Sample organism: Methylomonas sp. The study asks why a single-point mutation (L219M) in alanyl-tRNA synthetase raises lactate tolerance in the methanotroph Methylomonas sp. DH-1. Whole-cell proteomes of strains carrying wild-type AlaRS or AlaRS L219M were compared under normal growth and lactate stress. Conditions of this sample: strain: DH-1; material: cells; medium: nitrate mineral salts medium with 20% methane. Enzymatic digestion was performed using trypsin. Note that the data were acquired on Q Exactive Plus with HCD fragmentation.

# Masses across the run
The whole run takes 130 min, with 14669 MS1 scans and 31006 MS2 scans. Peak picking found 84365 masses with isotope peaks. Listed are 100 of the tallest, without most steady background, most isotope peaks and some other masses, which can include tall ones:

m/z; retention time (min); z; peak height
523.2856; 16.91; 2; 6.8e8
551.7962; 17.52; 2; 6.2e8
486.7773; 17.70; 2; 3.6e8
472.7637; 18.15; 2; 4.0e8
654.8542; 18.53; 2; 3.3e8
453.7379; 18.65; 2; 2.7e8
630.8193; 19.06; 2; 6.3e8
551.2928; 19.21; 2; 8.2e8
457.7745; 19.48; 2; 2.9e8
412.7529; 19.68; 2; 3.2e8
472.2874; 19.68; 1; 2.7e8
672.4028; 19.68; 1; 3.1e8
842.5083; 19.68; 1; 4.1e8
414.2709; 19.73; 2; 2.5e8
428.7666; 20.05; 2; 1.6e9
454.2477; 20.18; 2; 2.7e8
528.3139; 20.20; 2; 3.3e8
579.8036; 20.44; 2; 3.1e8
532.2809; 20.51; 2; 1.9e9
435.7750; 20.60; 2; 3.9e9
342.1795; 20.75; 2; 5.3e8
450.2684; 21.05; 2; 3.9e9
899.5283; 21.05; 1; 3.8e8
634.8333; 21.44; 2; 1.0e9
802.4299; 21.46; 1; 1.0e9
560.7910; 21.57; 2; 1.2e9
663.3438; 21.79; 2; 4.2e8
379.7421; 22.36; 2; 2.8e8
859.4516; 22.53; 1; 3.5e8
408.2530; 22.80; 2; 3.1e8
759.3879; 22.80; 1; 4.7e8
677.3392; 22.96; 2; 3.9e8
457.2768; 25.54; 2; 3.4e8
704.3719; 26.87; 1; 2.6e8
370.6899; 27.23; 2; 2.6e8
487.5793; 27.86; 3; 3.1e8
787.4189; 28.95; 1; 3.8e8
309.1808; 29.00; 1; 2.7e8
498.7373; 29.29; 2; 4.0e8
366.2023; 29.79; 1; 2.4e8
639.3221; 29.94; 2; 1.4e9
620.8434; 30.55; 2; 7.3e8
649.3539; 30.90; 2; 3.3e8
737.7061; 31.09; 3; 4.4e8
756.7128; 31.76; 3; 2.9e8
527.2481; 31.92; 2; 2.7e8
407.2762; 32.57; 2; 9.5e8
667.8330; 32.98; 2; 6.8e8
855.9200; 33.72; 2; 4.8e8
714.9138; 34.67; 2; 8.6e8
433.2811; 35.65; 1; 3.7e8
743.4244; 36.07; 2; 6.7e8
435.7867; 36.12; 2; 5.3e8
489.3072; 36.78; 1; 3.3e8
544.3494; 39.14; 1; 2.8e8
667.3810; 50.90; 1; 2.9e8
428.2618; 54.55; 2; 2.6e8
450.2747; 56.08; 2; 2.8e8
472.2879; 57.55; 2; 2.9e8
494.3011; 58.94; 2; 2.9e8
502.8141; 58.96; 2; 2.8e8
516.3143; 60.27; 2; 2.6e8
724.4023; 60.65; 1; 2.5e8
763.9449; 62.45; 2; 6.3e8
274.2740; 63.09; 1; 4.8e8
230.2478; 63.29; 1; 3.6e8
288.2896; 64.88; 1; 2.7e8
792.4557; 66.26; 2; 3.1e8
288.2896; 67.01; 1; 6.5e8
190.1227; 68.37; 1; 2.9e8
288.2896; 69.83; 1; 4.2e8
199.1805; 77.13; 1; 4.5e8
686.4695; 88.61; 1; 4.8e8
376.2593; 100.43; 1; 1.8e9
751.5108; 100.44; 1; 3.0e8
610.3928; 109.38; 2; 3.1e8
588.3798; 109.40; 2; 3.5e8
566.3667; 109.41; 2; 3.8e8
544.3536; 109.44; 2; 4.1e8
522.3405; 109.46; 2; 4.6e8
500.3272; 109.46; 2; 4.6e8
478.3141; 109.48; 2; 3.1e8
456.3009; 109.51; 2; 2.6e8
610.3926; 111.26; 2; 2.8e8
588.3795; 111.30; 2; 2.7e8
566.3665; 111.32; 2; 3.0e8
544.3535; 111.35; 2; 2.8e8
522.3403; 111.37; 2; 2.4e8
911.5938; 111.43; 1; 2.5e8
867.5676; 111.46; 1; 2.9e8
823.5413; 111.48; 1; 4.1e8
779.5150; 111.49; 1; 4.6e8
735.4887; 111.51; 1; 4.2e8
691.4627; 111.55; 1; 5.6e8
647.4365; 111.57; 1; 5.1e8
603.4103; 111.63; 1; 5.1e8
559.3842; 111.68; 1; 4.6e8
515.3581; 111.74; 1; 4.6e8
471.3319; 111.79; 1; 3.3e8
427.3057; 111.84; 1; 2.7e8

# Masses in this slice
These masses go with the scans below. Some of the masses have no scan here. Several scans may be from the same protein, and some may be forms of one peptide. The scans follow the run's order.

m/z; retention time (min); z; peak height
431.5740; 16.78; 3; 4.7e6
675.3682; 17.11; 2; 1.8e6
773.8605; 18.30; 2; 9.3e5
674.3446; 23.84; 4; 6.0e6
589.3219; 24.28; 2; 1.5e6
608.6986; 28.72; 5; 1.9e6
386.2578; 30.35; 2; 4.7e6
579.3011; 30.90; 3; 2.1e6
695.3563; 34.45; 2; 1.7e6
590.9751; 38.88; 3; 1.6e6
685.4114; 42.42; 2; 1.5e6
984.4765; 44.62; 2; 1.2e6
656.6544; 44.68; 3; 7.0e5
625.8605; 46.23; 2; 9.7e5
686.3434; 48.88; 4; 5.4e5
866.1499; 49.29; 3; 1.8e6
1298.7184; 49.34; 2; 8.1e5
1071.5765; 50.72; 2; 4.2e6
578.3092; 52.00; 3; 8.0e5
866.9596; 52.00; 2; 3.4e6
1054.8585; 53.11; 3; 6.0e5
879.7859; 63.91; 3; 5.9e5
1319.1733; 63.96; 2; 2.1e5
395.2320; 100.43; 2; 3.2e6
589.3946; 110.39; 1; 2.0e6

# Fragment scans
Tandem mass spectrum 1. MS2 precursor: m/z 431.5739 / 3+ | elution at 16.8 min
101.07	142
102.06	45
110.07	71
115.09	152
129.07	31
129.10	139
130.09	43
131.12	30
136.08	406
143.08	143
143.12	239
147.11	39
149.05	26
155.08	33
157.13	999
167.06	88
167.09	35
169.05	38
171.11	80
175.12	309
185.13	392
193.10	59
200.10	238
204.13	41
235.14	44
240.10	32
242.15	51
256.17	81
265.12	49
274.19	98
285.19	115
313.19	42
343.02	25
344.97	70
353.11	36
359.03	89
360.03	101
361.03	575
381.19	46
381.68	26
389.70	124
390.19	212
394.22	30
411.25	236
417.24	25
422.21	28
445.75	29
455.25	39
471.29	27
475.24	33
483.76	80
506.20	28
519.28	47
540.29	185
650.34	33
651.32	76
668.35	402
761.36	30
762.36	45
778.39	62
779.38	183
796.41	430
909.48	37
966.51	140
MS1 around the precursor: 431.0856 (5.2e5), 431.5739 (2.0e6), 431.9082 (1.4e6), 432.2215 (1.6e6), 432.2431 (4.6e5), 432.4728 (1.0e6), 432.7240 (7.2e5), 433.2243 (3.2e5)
Possible identities: {"ALAAGLQQEHVR": 0.99}
Source protein: Type IV secretion protein DotU (A1356_09510, A0AA91I5U8, Methylomonas koyamae)
Ions assigned: 175.12 [y1+] | 274.19 [y2+] | 411.25 [y3+] | 540.29 [y4+] | 668.35 [y5+] | 796.41 [y6+] | 455.25 [y7++] | 966.51 [y8+] | 483.76 [y8++] | 519.28 [y9++] | 185.13 [b2+] | 256.17 [b3+] | 394.22 [y3-NH3+] | 650.34 [y5-H2O+] | 651.32 [y5-NH3+] | 778.39 [y6-H2O+] | 779.38 [y6-NH3+] | 389.70 [y6-H2O++] | 390.19 [y6-NH3++] | 475.24 [y8-NH3++] | 157.13 [a2+] | 115.09 [int(AA-CO)] | 129.07 [int(AG)] | 143.08 [int(AA)] | 143.12 [int(GL-CO)] | 171.11 [int(GL)] | 200.10 [int(AAG)] | 242.15 [int(LQ)] | 313.19 [int(LAAG)] | 101.07 [imm. Q] | 102.06 [imm. E] | 110.07 [imm. H]

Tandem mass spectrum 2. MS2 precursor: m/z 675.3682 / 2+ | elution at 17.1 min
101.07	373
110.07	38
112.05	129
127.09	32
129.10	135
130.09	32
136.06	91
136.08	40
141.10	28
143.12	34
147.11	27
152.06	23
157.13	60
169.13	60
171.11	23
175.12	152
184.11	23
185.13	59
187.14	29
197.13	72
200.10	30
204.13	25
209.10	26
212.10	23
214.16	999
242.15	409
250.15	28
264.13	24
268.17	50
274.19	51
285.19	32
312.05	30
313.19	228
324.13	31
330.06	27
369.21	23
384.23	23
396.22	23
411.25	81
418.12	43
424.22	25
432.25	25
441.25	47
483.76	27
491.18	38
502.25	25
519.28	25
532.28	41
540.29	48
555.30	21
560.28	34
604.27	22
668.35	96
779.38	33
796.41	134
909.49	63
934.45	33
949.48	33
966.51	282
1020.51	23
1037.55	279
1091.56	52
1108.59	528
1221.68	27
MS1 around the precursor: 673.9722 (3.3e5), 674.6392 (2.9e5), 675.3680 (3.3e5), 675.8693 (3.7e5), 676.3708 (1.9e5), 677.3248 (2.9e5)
Against scan 1, this peptide measures about 57.02 Da heavier. Recurring here: that scan's y2+, y3+, y4+, y5+, y6+, y8+, y8++ and y9++. Moved by the same mass: that scan's b2+ to 242.15, b3+ to 313.19.
Possible identities: {"(+57.02)-ALAAGLQQEHVR": 0.75}
Source protein: Type IV secretion protein DotU (A1356_09510, A0AA91I5U8, Methylomonas koyamae), if the peptide is right
Ions assigned: 175.12 [y1+] | 274.19 [y2+] | 411.25 [y3+] | 540.29 [y4+] | 668.35 [y5+] | 796.41 [y6+] | 909.49 [y7+] | 966.51 [y8+] | 483.76 [y8++] | 1037.55 [y9+] | 519.28 [y9++] | 1108.59 [y10+] | 1221.68 [y11+] | 242.15 [b2+] | 313.19 [b3+] | 384.23 [b4+] | 441.25 [b5+] | 779.38 [y6-NH3+] | 949.48 [y8-NH3+] | 1020.51 [y9-NH3+] | 1091.56 [y10-NH3+] | 101.07 [a1+] | 214.16 [a2+] | 285.19 [a3+] | 143.12 [int(GL-CO)] | 157.13 [int(LA-CO)] | 171.11 [int(GL)] | 185.13 [int(LA)] | 200.10 [int(AAG)] | 110.07 [imm. H]

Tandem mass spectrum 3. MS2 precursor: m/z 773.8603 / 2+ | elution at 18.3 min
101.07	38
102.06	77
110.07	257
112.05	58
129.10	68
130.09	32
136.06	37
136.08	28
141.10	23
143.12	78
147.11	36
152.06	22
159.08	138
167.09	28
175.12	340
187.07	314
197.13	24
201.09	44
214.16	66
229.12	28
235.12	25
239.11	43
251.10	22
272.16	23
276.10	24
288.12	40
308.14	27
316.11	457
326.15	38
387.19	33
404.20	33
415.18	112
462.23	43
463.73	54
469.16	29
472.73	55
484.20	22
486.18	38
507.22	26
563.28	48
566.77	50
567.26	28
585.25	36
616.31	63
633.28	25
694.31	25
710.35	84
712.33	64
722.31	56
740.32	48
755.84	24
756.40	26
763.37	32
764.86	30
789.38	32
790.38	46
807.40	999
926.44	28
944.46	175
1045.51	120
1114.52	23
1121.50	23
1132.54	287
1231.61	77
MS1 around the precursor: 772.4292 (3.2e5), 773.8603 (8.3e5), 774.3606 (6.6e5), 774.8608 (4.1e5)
Possible identities: {"DAEVSTHPFTTADR": 0.99}
Source protein: Alpha/beta hydrolase (A1507_03520, A0A177MZY3, Methylomonas koyamae)
Ions assigned: 175.12 [y1+] | 462.23 [y4+] | 563.28 [y5+] | 710.35 [y6+] | 807.40 [y7+] | 404.20 [y7++] | 944.46 [y8+] | 472.73 [y8++] | 1045.51 [y9+] | 1132.54 [y10+] | 566.77 [y10++] | 1231.61 [y11+] | 616.31 [y11++] | 187.07 [b2+] | 316.11 [b3+] | 415.18 [b4+] | 740.32 [b7+] | 790.38 [y7-NH3+] | 463.73 [y8-H2O++] | 484.20 [b5-H2O+] | 585.25 [b6-H2O+] | 722.31 [b7-H2O+] | 159.08 [a2+] | 288.12 [a3+] | 387.19 [a4+] | 712.33 [a7+] | 764.86 [prec-H2O++] | 201.09 [int(AE)] | 229.12 [int(EV)] | 235.12 [int(HP)] | 239.11 [int(TH)] | 308.14 [int(STH-H2O)] | 326.15 [int(STH)] | 633.28 [int(PFTTAD)] | 102.06 [imm. E] | 110.07 [imm. H]

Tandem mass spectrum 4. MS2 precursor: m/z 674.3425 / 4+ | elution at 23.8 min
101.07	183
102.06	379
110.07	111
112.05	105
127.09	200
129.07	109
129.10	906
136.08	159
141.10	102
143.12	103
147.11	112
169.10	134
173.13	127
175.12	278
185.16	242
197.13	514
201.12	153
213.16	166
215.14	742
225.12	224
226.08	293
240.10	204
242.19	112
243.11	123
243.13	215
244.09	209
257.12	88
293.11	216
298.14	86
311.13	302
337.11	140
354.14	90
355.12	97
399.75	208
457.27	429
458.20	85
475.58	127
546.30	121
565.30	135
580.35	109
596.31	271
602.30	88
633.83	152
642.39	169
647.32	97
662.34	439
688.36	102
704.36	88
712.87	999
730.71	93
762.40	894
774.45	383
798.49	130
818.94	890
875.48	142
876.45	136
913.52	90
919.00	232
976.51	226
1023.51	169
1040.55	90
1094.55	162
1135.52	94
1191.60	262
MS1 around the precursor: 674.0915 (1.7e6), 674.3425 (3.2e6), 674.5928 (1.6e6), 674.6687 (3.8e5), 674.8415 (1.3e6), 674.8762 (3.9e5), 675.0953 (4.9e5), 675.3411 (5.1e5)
Possible identities: {"ELENQQDSILVTGHTDDRPIVSAR selected as M+1": 0.98}
Source protein: Type IV secretion protein DotU (A1356_09510, A0AA91I5U8, Methylomonas koyamae)
Ions assigned: 175.12 [y1+] | 642.39 [y6+] | 798.49 [y7+] | 399.75 [y7++] | 913.52 [y8+] | 457.27 [y8++] | 565.30 [y10++] | 633.83 [y11++] | 662.34 [y12++] | 712.87 [y13++] | 475.58 [y13+++] | 762.40 [y14++] | 818.94 [y15++] | 546.30 [y15+++] | 875.48 [y16++] | 919.00 [y17++] | 976.51 [y18++] | 1040.55 [y19++] | 243.13 [b2+] | 704.36 [y13-NH3++] | 225.12 [b2-H2O+] | 102.06 [a1+] | 215.14 [a2+] | 173.13 [int(SI-CO)] | 185.16 [int(LV-CO)] | 201.12 [int(SI)] | 213.16 [int(LV)] | 226.08 [int(EN-H2O)] | 243.11 [int(NQ)] | 244.09 [int(EN)] | 257.12 [int(QQ)] | 354.14 [int(HTD)] | 101.07 [imm. Q] | 110.07 [imm. H]

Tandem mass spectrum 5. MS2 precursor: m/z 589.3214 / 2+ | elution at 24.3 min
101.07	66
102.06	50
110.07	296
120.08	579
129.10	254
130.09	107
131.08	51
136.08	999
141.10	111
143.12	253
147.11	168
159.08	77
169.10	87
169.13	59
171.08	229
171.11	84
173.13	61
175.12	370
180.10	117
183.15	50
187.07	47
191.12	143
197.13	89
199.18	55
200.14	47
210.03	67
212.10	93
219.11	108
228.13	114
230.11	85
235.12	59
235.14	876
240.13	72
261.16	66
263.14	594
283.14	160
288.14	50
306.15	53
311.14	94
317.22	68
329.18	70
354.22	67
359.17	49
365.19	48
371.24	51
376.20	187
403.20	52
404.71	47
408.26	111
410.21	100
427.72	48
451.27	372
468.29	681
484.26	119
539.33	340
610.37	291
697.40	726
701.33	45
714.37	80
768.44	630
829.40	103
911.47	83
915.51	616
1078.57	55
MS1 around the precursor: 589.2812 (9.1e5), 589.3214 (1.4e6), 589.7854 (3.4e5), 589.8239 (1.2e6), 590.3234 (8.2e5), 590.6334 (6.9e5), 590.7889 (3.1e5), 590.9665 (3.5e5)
Possible identities: {"VYFASAAPPVR": 0.99}
Source protein: Amidophosphoribosyltransferase (purF, A0A177N479, Methylomonas koyamae)
Ions assigned: 175.12 [y1+] | 371.24 [y3+] | 468.29 [y4+] | 539.33 [y5+] | 610.37 [y6+] | 697.40 [y7+] | 768.44 [y8+] | 915.51 [y9+] | 1078.57 [y10+] | 263.14 [b2+] | 410.21 [b3+] | 354.22 [y3-NH3+] | 451.27 [y4-NH3+] | 235.14 [a2+] | 131.08 [int(AS-CO)] | 141.10 [int(AP-CO)] | 159.08 [int(AS)] | 169.10 [int(AP)] | 169.13 [int(PV-CO)] | 191.12 [int(FA-CO)] | 197.13 [int(PV)] | 212.10 [int(ASA-H2O)] | 219.11 [int(FA)] | 230.11 [int(ASA)] | 240.13 [int(AAP)] | 283.14 [int(YF-CO)] | 288.14 [int(FAS-H2O)] | 306.15 [int(FAS)] | 311.14 [int(YF)] | 120.08 [imm. F] | 136.08 [imm. Y]

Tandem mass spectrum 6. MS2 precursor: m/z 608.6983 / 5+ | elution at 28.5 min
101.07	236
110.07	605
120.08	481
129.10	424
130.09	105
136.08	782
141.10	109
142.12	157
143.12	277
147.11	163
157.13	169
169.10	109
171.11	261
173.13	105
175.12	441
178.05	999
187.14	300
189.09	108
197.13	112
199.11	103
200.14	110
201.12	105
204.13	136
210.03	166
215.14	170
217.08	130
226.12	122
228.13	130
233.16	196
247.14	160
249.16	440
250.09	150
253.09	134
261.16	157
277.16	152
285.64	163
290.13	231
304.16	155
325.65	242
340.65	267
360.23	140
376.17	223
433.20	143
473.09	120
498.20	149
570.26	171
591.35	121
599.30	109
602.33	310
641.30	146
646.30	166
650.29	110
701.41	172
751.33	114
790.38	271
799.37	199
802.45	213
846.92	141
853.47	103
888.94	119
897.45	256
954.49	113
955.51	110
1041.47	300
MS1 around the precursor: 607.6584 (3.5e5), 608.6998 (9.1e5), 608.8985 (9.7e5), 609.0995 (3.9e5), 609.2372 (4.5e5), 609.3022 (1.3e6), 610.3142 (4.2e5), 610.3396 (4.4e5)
Possible identities: no confident match

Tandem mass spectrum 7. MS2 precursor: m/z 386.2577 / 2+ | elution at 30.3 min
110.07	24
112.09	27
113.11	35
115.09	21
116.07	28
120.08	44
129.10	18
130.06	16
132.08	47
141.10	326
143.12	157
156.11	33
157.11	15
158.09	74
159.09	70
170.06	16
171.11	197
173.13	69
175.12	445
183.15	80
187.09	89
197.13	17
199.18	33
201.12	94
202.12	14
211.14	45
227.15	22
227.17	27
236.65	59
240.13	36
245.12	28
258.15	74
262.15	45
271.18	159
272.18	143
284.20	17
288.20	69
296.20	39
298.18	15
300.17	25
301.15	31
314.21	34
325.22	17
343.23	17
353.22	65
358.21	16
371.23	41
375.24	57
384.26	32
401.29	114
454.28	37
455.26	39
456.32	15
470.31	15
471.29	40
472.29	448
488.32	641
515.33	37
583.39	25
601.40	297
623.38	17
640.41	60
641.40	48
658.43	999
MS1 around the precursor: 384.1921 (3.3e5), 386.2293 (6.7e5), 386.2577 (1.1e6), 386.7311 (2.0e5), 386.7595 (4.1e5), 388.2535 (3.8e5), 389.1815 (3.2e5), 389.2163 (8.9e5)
Possible identities: {"LGLSLLR": 0.95}
Source protein: Alpha/beta hydrolase (A1507_03520, A0A177MZY3, Methylomonas koyamae)
Ions assigned: 175.12 [y1+] | 288.20 [y2+] | 401.29 [y3+] | 488.32 [y4+] | 601.40 [y5+] | 658.43 [y6+] | 171.11 [b2+] | 284.20 [b3+] | 371.23 [b4+] | 157.11 [y1-H2O+] | 158.09 [y1-NH3+] | 271.18 [y2-NH3+] | 384.26 [y3-NH3+] | 470.31 [y4-H2O+] | 471.29 [y4-NH3+] | 583.39 [y5-H2O+] | 640.41 [y6-H2O+] | 641.40 [y6-NH3+] | 353.22 [b4-H2O+] | 143.12 [a2+] | 343.23 [a4+] | 173.13 [int(LS-CO)] | 199.18 [int(LL-CO)] | 201.12 [int(LS)] | 227.17 [int(LL)] | 240.13 [int(GLS-H2O)] | 258.15 [int(GLS)] | 296.20 [int(LSL-H2O)] | 314.21 [int(LSL)] | 112.09 [imm. R-NH3]

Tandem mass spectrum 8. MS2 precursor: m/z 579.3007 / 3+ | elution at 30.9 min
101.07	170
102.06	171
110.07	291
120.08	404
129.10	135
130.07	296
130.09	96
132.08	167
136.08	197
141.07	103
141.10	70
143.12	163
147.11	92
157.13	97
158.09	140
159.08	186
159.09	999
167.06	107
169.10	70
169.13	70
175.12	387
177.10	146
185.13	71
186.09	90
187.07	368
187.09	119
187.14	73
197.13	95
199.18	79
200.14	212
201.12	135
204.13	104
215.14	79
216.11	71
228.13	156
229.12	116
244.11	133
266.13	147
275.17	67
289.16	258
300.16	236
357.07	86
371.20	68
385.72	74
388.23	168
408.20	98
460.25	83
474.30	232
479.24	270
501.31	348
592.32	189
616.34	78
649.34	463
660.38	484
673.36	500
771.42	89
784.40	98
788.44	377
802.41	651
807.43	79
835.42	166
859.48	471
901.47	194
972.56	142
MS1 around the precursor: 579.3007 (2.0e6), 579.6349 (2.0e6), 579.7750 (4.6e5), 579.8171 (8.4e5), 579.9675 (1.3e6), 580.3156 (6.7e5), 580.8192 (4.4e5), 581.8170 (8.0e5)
Possible identities: {"HQAAAIGWVEGDLVGGR": 0.99}
Source protein: Alpha/beta hydrolase (A1507_03520, A0A177MZY3, Methylomonas koyamae)
Ions assigned: 175.12 [y1+] | 289.16 [y3+] | 388.23 [y4+] | 501.31 [y5+] | 616.34 [y6+] | 673.36 [y7+] | 802.41 [y8+] | 901.47 [y9+] | 266.13 [b2+] | 408.20 [b4+] | 479.24 [b5+] | 592.32 [b6+] | 649.34 [b7+] | 835.42 [b8+] | 158.09 [y1-NH3+] | 371.20 [y4-NH3+] | 784.40 [y8-H2O+] | 807.43 [a8+] | 157.13 [int(AI-CO)] | 185.13 [int(AI)] | 201.12 [int(VE-CO)] | 216.11 [int(GW-CO)] | 229.12 [int(VE)] | 244.11 [int(GW)] | 101.07 [imm. Q] | 102.06 [imm. E] | 110.07 [imm. H] | 159.09 [imm. W]
Apparently also in the isolation window: GELAQWSLVR, 2+, precursor 579.82. Ions: 187.07 [b2+] | 300.16 [b3+] | 474.30 [y4+] | 660.38 [y5+] | 788.44 [y6+] | 859.48 [y7+] | 972.56 [y8+]

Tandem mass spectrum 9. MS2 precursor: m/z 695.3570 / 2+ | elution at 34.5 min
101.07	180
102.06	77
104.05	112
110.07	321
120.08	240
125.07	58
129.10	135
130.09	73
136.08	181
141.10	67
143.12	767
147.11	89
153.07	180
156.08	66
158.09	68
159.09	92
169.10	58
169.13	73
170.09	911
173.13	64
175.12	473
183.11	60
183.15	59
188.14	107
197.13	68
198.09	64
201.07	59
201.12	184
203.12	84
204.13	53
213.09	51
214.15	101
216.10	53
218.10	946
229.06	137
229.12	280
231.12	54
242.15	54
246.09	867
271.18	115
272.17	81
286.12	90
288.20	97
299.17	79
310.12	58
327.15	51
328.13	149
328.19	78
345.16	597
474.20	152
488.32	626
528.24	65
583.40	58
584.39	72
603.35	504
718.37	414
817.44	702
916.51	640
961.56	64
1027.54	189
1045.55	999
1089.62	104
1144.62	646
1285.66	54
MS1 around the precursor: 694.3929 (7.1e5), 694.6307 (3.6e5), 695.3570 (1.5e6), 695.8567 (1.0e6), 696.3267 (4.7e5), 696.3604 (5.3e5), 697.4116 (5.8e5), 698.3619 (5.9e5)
Possible identities: {"NMVEVVDDSIIR": 0.99}
Source protein: Type IV secretion protein DotU (A1356_09510, A0AA91I5U8, Methylomonas koyamae)
Ions assigned: 175.12 [y1+] | 288.20 [y2+] | 488.32 [y4+] | 603.35 [y5+] | 718.37 [y6+] | 817.44 [y7+] | 916.51 [y8+] | 1045.55 [y9+] | 1144.62 [y10+] | 246.09 [b2+] | 345.16 [b3+] | 474.20 [b4+] | 158.09 [y1-NH3+] | 271.18 [y2-NH3+] | 1027.54 [y9-H2O+] | 229.06 [b2-NH3+] | 327.15 [b3-H2O+] | 328.13 [b3-NH3+] | 218.10 [a2+] | 173.13 [int(SI-CO)] | 183.11 [int(SI-H2O)] | 201.12 [int(SI)] | 203.12 [int(MV-CO)] | 229.12 [int(VE)] | 231.12 [int(MV)] | 328.19 [int(VEV)] | 102.06 [imm. E] | 104.05 [imm. M]

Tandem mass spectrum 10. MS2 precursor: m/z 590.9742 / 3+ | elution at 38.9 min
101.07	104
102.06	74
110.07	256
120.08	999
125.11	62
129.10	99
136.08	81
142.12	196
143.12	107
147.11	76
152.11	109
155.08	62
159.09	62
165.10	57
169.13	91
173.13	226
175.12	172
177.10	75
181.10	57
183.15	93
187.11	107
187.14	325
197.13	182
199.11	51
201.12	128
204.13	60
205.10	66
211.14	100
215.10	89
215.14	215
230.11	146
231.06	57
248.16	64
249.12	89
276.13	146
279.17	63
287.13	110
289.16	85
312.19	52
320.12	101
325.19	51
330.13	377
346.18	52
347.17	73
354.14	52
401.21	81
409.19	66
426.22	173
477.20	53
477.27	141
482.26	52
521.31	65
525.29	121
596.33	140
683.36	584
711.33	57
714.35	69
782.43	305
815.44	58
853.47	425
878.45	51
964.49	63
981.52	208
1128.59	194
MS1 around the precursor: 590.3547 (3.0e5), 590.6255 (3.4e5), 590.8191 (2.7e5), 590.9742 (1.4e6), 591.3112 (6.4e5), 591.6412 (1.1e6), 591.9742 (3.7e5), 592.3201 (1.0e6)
Possible identities: {"LTVDDVFQAVSAVHNR": 0.99}
Source protein: Amidophosphoribosyltransferase (purF, A0A177N479, Methylomonas koyamae)
Ions assigned: 175.12 [y1+] | 289.16 [y2+] | 426.22 [y3+] | 525.29 [y4+] | 596.33 [y5+] | 683.36 [y6+] | 782.43 [y7+] | 853.47 [y8+] | 981.52 [y9+] | 1128.59 [y10+] | 215.14 [b2+] | 409.19 [y3-NH3+] | 964.49 [y9-NH3+] | 482.26 [y9-H2O++] | 197.13 [b2-H2O+] | 187.14 [a2+] | 173.13 [int(TV-CO)] | 187.11 [int(VS)] | 201.12 [int(TV)] | 215.10 [int(VD)] | 231.06 [int(DD)] | 276.13 [int(FQ)] | 330.13 [int(VDD)] | 347.17 [int(FQA)] | 477.20 [int(DDVF)] | 101.07 [imm. Q] | 110.07 [imm. H] | 120.08 [imm. F]

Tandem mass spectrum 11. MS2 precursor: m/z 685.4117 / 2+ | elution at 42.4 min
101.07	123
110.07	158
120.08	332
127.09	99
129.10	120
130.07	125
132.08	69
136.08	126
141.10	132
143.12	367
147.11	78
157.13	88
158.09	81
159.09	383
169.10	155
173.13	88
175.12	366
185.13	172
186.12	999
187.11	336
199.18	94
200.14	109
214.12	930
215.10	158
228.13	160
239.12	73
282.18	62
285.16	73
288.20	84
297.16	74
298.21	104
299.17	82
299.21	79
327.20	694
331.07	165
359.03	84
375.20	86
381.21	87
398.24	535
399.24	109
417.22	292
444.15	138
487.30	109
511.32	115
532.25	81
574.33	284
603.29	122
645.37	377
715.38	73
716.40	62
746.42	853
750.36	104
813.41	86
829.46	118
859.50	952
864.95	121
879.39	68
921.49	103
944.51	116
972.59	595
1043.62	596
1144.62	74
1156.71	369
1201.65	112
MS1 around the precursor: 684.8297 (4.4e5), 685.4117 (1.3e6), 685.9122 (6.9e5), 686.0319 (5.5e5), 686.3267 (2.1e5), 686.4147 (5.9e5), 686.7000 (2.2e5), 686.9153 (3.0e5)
Possible identities: {"NVLAILTASAQLR": 0.99}
Source protein: Type IV secretion protein DotU (A1356_09510, A0AA91I5U8, Methylomonas koyamae)
Ions assigned: 175.12 [y1+] | 288.20 [y2+] | 487.30 [y4+] | 574.33 [y5+] | 645.37 [y6+] | 746.42 [y7+] | 859.50 [y8+] | 972.59 [y9+] | 1043.62 [y10+] | 1156.71 [y11+] | 214.12 [b2+] | 327.20 [b3+] | 398.24 [b4+] | 511.32 [b5+] | 158.09 [y1-NH3+] | 399.24 [y3-NH3+] | 381.21 [b4-NH3+] | 186.12 [a2+] | 299.21 [a3+] | 157.13 [int(LA-CO)] | 185.13 [int(LA)] | 298.21 [int(LAI)] | 101.07 [imm. Q]

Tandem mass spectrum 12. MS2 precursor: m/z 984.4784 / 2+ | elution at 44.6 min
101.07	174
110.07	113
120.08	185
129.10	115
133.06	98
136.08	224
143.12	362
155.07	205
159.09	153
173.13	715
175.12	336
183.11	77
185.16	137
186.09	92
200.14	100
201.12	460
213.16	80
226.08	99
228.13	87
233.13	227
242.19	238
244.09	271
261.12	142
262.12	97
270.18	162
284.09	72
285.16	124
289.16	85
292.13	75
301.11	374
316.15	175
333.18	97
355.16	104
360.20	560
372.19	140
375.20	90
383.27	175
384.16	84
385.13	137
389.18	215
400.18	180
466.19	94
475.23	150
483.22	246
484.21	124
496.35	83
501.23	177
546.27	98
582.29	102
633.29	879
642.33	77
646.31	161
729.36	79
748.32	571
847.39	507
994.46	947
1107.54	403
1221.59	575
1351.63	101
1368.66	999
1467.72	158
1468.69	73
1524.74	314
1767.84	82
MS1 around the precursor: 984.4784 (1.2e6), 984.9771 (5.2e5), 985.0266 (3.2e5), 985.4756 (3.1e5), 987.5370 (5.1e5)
Possible identities: {"TVDQGVFNLFVDSADANR": 0.99}
Source protein: Alpha/beta hydrolase (A1507_03520, A0A177MZY3, Methylomonas koyamae)
Ions assigned: 175.12 [y1+] | 289.16 [y2+] | 360.20 [y3+] | 475.23 [y4+] | 546.27 [y5+] | 633.29 [y6+] | 748.32 [y7+] | 847.39 [y8+] | 994.46 [y9+] | 1107.54 [y10+] | 1221.59 [y11+] | 1368.66 [y12+] | 1467.72 [y13+] | 1524.74 [y14+] | 1767.84 [y16+] | 201.12 [b2+] | 316.15 [b3+] | 501.23 [b5+] | 1351.63 [y12-NH3+] | 183.11 [b2-H2O+] | 483.22 [b5-H2O+] | 582.29 [b6-H2O+] | 729.36 [b7-H2O+] | 173.13 [a2+] | 186.09 [int(QG)] | 200.14 [int(NL-CO)] | 228.13 [int(NL)] | 244.09 [int(DQ)] | 262.12 [int(FN)] | 285.16 [int(QGV)] | 301.11 [int(DQG)] | 375.20 [int(FNL)] | 400.18 [int(VDQG)] | 101.07 [imm. Q] | 120.08 [imm. F]

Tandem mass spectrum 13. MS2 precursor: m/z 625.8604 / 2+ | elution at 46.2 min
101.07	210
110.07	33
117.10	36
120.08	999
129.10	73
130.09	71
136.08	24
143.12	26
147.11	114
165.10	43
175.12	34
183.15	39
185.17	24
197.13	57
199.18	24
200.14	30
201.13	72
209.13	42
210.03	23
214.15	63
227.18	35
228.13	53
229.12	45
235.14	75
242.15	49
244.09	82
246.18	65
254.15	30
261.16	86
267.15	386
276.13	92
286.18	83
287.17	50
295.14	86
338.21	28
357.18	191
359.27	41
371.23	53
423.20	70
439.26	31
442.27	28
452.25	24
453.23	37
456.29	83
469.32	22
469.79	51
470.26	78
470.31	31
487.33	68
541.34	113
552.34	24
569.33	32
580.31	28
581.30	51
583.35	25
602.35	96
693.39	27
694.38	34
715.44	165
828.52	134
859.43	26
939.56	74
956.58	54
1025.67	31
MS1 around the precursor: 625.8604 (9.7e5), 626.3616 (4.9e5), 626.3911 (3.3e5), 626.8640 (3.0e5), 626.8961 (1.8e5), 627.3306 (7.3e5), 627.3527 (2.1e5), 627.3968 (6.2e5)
Possible identities: {"FFQILDQLVK": 0.99}
Source protein: Type IV secretion protein DotU (A1356_09510, A0AA91I5U8, Methylomonas koyamae)
Ions assigned: 147.11 [y1+] | 246.18 [y2+] | 359.27 [y3+] | 487.33 [y4+] | 602.35 [y5+] | 715.44 [y6+] | 828.52 [y7+] | 956.58 [y8+] | 295.14 [b2+] | 423.20 [b3+] | 129.10 [y1-H2O+] | 130.09 [y1-NH3+] | 469.32 [y4-H2O+] | 939.56 [y8-NH3+] | 469.79 [y8-H2O++] | 267.15 [a2+] | 199.18 [int(IL-CO)] | 214.15 [int(QI-CO)] | 227.18 [int(IL)] | 229.12 [int(LD)] | 242.15 [int(QI)] | 244.09 [int(DQ)] | 276.13 [int(FQ)] | 357.18 [int(LDQ)] | 470.26 [int(QILD)] | 101.07 [imm. Q] | 120.08 [imm. F]

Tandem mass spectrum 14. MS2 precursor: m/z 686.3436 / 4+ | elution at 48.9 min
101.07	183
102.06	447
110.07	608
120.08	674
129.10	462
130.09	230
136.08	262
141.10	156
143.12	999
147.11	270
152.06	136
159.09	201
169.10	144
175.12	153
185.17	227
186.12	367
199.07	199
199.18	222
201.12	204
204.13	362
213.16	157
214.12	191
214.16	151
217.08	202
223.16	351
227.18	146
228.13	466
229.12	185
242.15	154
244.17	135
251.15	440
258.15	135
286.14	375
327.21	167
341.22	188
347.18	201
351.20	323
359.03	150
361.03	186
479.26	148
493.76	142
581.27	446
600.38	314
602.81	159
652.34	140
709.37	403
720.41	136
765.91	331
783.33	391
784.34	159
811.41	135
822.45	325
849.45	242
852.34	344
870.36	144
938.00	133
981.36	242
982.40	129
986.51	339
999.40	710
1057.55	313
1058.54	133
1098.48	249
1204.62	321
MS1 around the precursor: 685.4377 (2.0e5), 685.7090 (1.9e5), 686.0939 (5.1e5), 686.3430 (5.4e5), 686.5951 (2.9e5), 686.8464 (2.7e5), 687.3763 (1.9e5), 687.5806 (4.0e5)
Possible identities: {"HINTDSDSEVLLNVFAHELQQFGK selected as M+1": 0.99}
Source protein: Amidophosphoribosyltransferase (purF, A0A177N479, Methylomonas koyamae)
Ions assigned: 147.11 [y1+] | 204.13 [y2+] | 351.20 [y3+] | 479.26 [y4+] | 720.41 [y6+] | 849.45 [y7+] | 986.51 [y8+] | 493.76 [y8++] | 1057.55 [y9+] | 1204.62 [y10+] | 602.81 [y10++] | 652.34 [y11++] | 709.37 [y12++] | 765.91 [y13++] | 822.45 [y14++] | 251.15 [b2+] | 581.27 [b5+] | 783.33 [b7+] | 870.36 [b8+] | 999.40 [b9+] | 1098.48 [b10+] | 129.10 [y1-H2O+] | 130.09 [y1-NH3+] | 186.12 [y2-H2O+] | 347.18 [b3-H2O+] | 852.34 [b8-H2O+] | 223.16 [a2+] | 185.17 [int(VL-CO)] | 199.07 [int(TD-H2O)] | 199.18 [int(LL-CO)] | 201.12 [int(EV-CO)] | 213.16 [int(VL)] | 214.12 [int(NV)] | 214.16 [int(LQ-CO)] | 217.08 [int(TD)] | 227.18 [int(LL)] | 228.13 [int(IN)] | 229.12 [int(EV)] | 242.15 [int(LQ)] | 327.21 [int(LNV)] | 341.22 [int(LLN)] | 101.07 [imm. Q] | 102.06 [imm. E] | 110.07 [imm. H] | 120.08 [imm. F]

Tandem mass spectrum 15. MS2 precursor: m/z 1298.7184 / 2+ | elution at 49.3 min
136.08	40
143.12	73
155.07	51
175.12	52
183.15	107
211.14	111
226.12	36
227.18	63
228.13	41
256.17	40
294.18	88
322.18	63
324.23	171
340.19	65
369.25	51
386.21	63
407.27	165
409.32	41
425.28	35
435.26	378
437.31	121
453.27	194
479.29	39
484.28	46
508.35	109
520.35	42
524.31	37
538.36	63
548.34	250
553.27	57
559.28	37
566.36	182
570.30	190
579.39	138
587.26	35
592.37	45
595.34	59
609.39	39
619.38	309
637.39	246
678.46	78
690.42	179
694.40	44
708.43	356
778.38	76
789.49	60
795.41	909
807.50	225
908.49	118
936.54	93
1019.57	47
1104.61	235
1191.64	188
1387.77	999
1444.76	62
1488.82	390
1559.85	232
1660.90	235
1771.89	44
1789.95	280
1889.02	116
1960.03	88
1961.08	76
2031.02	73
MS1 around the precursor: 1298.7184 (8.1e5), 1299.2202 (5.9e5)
Possible identities: {"EPILLAAVETATPVSPVIPQPSPNR": 0.99}
Source protein: Type IV secretion protein DotU (A1356_09510, A0AA91I5U8, Methylomonas koyamae)
Ions assigned: 175.12 [y1+] | 386.21 [y3+] | 570.30 [y5+] | 795.41 [y7+] | 908.49 [y8+] | 1104.61 [y10+] | 1191.64 [y11+] | 1387.77 [y13+] | 1488.82 [y14+] | 1559.85 [y15+] | 1660.90 [y16+] | 1789.95 [y17+] | 1889.02 [y18+] | 1960.03 [y19+] | 340.19 [b3+] | 453.27 [b4+] | 566.36 [b5+] | 637.39 [b6+] | 708.43 [b7+] | 807.50 [b8+] | 936.54 [b9+] | 553.27 [y5-NH3+] | 778.38 [y7-NH3+] | 322.18 [b3-H2O+] | 435.26 [b4-H2O+] | 548.34 [b5-H2O+] | 619.38 [b6-H2O+] | 690.42 [b7-H2O+] | 789.49 [b8-H2O+] | 1019.57 [b10-H2O+] | 425.28 [a4+] | 538.36 [a5+] | 609.39 [a6+] | 183.15 [int(PI-CO)] | 211.14 [int(PI)] | 226.12 [int(PQ)] | 227.18 [int(IL)] | 256.17 [int(LAA)] | 324.23 [int(PIL)] | 369.25 [int(LLAA)] | 407.27 [int(PVIP)] | 437.31 [int(PILL)] | 508.35 [int(PILLA)] | 579.39 [int(PILLAA)]

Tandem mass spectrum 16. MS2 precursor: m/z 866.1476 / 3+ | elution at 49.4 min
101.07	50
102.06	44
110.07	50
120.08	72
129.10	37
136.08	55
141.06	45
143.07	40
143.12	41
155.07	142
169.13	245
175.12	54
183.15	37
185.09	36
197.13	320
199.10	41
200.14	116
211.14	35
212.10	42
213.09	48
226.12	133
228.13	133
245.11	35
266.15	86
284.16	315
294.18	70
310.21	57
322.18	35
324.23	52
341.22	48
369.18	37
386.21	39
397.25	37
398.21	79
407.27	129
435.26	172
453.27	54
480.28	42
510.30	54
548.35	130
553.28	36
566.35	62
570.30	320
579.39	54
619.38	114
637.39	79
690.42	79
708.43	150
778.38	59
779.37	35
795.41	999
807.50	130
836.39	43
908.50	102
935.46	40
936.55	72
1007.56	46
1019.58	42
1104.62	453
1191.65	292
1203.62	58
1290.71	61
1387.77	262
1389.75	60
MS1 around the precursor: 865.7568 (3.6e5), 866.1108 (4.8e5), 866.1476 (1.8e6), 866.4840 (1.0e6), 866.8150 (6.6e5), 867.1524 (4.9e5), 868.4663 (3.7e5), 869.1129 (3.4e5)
The same neutral mass as scan 15, in a different charge state and at about the same time. Shared peaks include scan 15's y1+, y3+, y5+, y7+, y8+, y10+, y11+ and y13+.
Possible identities: {"EPILLAAVETATPVSPVIPQPSPNR": 0.99}
Source protein: Type IV secretion protein DotU (A1356_09510, A0AA91I5U8, Methylomonas koyamae)
Ions assigned: 175.12 [y1+] | 386.21 [y3+] | 570.30 [y5+] | 795.41 [y7+] | 398.21 [y7++] | 908.50 [y8+] | 1007.56 [y9+] | 1104.62 [y10+] | 1191.65 [y11+] | 1290.71 [y12+] | 1387.77 [y13+] | 453.27 [b4+] | 566.35 [b5+] | 637.39 [b6+] | 708.43 [b7+] | 807.50 [b8+] | 369.18 [y3-NH3+] | 778.38 [y7-NH3+] | 322.18 [b3-H2O+] | 435.26 [b4-H2O+] | 548.35 [b5-H2O+] | 619.38 [b6-H2O+] | 690.42 [b7-H2O+] | 1019.58 [b10-H2O+] | 102.06 [a1+] | 169.13 [int(PV-CO)] | 183.15 [int(PI-CO)] | 185.09 [int(SP)] | 197.13 [int(PV)] | 211.14 [int(PI)] | 212.10 [int(PN)] | 226.12 [int(PQ)] | 266.15 [int(PVS-H2O)] | 284.16 [int(PVS)] | 310.21 [int(PVI)] | 324.23 [int(PIL)] | 397.25 [int(SPVI)] | 407.27 [int(PVIP)] | 480.28 [int(PVSPV)] | 579.39 [int(PILLAA)] | 101.07 [imm. Q]

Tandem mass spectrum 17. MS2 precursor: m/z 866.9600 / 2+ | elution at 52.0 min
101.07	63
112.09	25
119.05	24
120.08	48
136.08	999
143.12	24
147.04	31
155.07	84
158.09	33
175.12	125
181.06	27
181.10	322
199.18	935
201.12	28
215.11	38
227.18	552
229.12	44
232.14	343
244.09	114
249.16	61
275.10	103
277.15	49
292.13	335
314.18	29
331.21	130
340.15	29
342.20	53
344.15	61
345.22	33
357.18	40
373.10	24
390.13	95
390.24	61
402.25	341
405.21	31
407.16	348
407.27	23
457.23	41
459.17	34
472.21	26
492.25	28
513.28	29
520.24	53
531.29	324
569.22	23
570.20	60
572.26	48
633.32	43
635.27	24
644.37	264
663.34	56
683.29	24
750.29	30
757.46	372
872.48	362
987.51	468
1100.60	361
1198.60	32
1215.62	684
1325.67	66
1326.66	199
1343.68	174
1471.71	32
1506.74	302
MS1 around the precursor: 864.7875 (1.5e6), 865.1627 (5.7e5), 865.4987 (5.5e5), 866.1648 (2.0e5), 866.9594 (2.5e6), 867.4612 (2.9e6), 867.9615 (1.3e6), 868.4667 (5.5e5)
Possible identities: {"LIYQDLDDLIEAVGR": 0.99}
Source protein: Amidophosphoribosyltransferase (purF, A0A177N479, Methylomonas koyamae)
Ions assigned: 175.12 [y1+] | 232.14 [y2+] | 331.21 [y3+] | 402.25 [y4+] | 531.29 [y5+] | 644.37 [y6+] | 757.46 [y7+] | 872.48 [y8+] | 987.51 [y9+] | 1100.60 [y10+] | 1215.62 [y11+] | 1343.68 [y12+] | 1506.74 [y13+] | 227.18 [b2+] | 390.24 [b3+] | 633.32 [b5+] | 158.09 [y1-NH3+] | 215.11 [y2-NH3+] | 314.18 [y3-NH3+] | 513.28 [y5-H2O+] | 1198.60 [y11-NH3+] | 1325.67 [y12-H2O+] | 1326.66 [y12-NH3+] | 663.34 [y12-H2O++] | 199.18 [a2+] | 201.12 [int(DL-CO)] | 229.12 [int(DL)] | 244.09 [int(QD)] | 249.16 [int(IY-CO)] | 277.15 [int(IY)] | 292.13 [int(YQ)] | 342.20 [int(DLI)] | 344.15 [int(DLD)] | 357.18 [int(QDL)] | 405.21 [int(IYQ)] | 407.16 [int(YQD)] | 457.23 [int(LDDL)] | 459.17 [int(DLDD)] | 472.21 [int(QDLD)] | 520.24 [int(IYQD)] | 101.07 [imm. Q] | 112.09 [imm. R-NH3] | 136.08 [imm. Y]

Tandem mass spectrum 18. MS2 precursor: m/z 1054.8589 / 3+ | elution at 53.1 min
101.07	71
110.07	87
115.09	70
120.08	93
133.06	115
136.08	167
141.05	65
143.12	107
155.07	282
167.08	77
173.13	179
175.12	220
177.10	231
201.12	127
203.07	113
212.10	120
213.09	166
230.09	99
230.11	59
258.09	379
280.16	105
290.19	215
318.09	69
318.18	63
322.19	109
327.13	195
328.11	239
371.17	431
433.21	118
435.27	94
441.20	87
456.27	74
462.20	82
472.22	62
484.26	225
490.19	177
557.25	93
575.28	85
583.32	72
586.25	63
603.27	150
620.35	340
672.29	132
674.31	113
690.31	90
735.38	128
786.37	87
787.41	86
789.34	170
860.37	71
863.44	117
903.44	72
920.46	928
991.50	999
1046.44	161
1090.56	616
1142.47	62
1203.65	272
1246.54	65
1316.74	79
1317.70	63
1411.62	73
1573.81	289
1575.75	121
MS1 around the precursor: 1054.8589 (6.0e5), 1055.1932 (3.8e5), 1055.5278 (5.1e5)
Possible identities: {"SLPDNYLADAADIQTPC(+57.02)LLVAGQDNALFR selected as M+1": 0.99}
Source protein: Alpha/beta hydrolase (A1507_03520, A0A177MZY3, Methylomonas koyamae)
Ions assigned: 175.12 [y1+] | 322.19 [y2+] | 435.27 [y3+] | 620.35 [y5+] | 735.38 [y6+] | 863.44 [y7+] | 920.46 [y8+] | 991.50 [y9+] | 1090.56 [y10+] | 1203.65 [y11+] | 1316.74 [y12+] | 1573.81 [y14+] | 787.41 [y14++] | 201.12 [b2+] | 690.31 [b6+] | 280.16 [b3-H2O+] | 786.37 [b7-NH3+] | 173.13 [a2+] | 212.10 [int(QT-H2O)] | 213.09 [int(PD)] | 230.09 [int(PC(+57.02)-CO)] | 230.11 [int(QT)] | 258.09 [int(PC(+57.02))] | 327.13 [int(PDN)] | 371.17 [int(PC(+57.02)L)] | 472.22 [int(TPC(+57.02)L)] | 484.26 [int(PC(+57.02)LL)] | 490.19 [int(PDNY)] | 603.27 [int(PDNYL)] | 674.31 [int(PDNYLA)] | 101.07 [imm. Q] | 120.08 [imm. F] | 136.08 [imm. Y]

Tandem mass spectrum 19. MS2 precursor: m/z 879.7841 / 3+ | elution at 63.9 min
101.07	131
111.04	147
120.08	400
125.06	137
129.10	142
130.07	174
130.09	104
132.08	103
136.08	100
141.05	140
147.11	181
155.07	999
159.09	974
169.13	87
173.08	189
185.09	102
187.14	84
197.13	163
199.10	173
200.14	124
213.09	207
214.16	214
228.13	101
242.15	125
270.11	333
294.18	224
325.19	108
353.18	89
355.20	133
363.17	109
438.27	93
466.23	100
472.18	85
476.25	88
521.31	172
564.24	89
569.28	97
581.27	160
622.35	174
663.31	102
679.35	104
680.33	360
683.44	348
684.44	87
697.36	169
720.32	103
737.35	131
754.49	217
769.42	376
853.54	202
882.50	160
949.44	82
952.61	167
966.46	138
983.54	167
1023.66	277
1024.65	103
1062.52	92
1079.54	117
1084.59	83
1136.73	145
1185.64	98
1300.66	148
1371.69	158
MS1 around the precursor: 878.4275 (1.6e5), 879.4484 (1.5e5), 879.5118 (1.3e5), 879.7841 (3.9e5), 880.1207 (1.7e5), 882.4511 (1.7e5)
Possible identities: {"QIQNNVGPDLWADTTTLFTNLFK selected as M+1": 0.99}
Source protein: Alpha/beta hydrolase (A1507_03520, A0A177MZY3, Methylomonas koyamae)
Ions assigned: 147.11 [y1+] | 294.18 [y2+] | 521.31 [y4+] | 622.35 [y5+] | 769.42 [y6+] | 882.50 [y7+] | 983.54 [y8+] | 1084.59 [y9+] | 1185.64 [y10+] | 1300.66 [y11+] | 1371.69 [y12+] | 242.15 [b2+] | 697.36 [b6+] | 966.46 [b9+] | 1079.54 [b10+] | 129.10 [y1-H2O+] | 130.09 [y1-NH3+] | 353.18 [b3-NH3+] | 466.23 [b4-H2O+] | 581.27 [b5-NH3+] | 679.35 [b6-H2O+] | 680.33 [b6-NH3+] | 737.35 [b7-NH3+] | 949.44 [b9-NH3+] | 1062.52 [b10-NH3+] | 101.07 [a1+] | 214.16 [a2+] | 200.14 [int(NL-CO)] | 213.09 [int(PD)] | 228.13 [int(NL)] | 270.11 [int(GPD)] | 363.17 [int(FTN)] | 476.25 [int(LFTN)] | 120.08 [imm. F] | 159.09 [imm. W]

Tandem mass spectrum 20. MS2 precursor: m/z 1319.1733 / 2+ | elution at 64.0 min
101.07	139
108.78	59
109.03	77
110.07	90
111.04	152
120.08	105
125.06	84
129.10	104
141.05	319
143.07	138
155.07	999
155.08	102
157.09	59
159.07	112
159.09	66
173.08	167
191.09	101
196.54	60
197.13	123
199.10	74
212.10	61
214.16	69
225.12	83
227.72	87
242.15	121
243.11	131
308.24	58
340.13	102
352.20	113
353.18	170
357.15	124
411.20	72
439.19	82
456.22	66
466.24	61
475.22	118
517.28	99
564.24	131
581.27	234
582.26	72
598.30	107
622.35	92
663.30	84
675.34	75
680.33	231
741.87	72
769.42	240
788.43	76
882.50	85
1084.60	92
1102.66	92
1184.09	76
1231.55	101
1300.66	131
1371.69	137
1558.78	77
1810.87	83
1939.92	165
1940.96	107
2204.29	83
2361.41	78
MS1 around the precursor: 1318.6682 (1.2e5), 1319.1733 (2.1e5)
Possible identities: {"QIQNNVGPDLWADTTTLFTNLFK selected as M+1": 0.90}
Source protein: Alpha/beta hydrolase (A1507_03520, A0A177MZY3, Methylomonas koyamae)
Ions assigned: 622.35 [y5+] | 769.42 [y6+] | 882.50 [y7+] | 1084.60 [y9+] | 1300.66 [y11+] | 1371.69 [y12+] | 242.15 [b2+] | 598.30 [b5+] | 129.10 [y1-H2O+] | 225.12 [b2-NH3+] | 352.20 [b3-H2O+] | 353.18 [b3-NH3+] | 466.24 [b4-H2O+] | 581.27 [b5-NH3+] | 680.33 [b6-NH3+] | 101.07 [a1+] | 214.16 [a2+] | 357.15 [int(QNN)] | 120.08 [imm. F] | 159.09 [imm. W]

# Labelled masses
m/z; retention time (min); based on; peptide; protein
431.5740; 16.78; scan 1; ALAAGLQQEHVR; Type IV secretion protein DotU (A0AA91I5U8)
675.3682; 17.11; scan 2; (+57.02)-ALAAGLQQEHVR (uncertain); Type IV secretion protein DotU (A0AA91I5U8), if the peptide is right
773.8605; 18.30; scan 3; DAEVSTHPFTTADR; Alpha/beta hydrolase (A0A177MZY3)
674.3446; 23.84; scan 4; ELENQQDSILVTGHTDDRPIVSAR selected as M+1; Type IV secretion protein DotU (A0AA91I5U8)
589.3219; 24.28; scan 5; VYFASAAPPVR; purF
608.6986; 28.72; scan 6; unknown; -
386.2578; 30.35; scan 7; LGLSLLR; Alpha/beta hydrolase (A0A177MZY3)
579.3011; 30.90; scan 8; HQAAAIGWVEGDLVGGR; Alpha/beta hydrolase (A0A177MZY3)
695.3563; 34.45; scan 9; NMVEVVDDSIIR; Type IV secretion protein DotU (A0AA91I5U8)
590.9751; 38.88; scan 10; LTVDDVFQAVSAVHNR; purF
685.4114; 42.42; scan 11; NVLAILTASAQLR; Type IV secretion protein DotU (A0AA91I5U8)
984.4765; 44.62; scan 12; TVDQGVFNLFVDSADANR; Alpha/beta hydrolase (A0A177MZY3)
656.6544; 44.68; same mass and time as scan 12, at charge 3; TVDQGVFNLFVDSADANR; Alpha/beta hydrolase (A0A177MZY3)
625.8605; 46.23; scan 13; FFQILDQLVK; Type IV secretion protein DotU (A0AA91I5U8)
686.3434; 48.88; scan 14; HINTDSDSEVLLNVFAHELQQFGK selected as M+1; purF
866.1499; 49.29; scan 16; EPILLAAVETATPVSPVIPQPSPNR; Type IV secretion protein DotU (A0AA91I5U8)
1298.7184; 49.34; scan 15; EPILLAAVETATPVSPVIPQPSPNR; Type IV secretion protein DotU (A0AA91I5U8)
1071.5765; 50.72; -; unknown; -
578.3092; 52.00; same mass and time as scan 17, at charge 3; LIYQDLDDLIEAVGR; purF
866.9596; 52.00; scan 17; LIYQDLDDLIEAVGR; purF
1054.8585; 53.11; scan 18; SLPDNYLADAADIQTPC(+57.02)LLVAGQDNALFR selected as M+1; Alpha/beta hydrolase (A0A177MZY3)
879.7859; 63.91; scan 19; QIQNNVGPDLWADTTTLFTNLFK selected as M+1; Alpha/beta hydrolase (A0A177MZY3)
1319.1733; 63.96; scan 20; QIQNNVGPDLWADTTTLFTNLFK selected as M+1; Alpha/beta hydrolase (A0A177MZY3)
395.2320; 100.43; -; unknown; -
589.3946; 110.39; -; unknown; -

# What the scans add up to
- Scans 1, 4, 9, 11, 13, 15 and 16: 6 peptides of Type IV secretion protein DotU (A1356_09510, A0AA91I5U8, Methylomonas koyamae). These scans cover residues 102-113, 157-166, 281-305, 320-331, 357-380 and 394-406 of its 440 residues. Scan 2 may belong here too.
- Scans 3, 7, 8, 12, 18, 19 and 20: 6 peptides of Alpha/beta hydrolase (A1507_03520, A0A177MZY3, Methylomonas koyamae). These scans cover residues 61-77, 79-96, 120-142, 229-249 and 498-526 of its 580 residues.
- Scans 5, 10, 14 and 17: 4 peptides of Amidophosphoribosyltransferase (purF, A0A177N479, Methylomonas koyamae). These scans cover residues 121-144, 147-162, 389-399 and 433-447 of its 502 residues.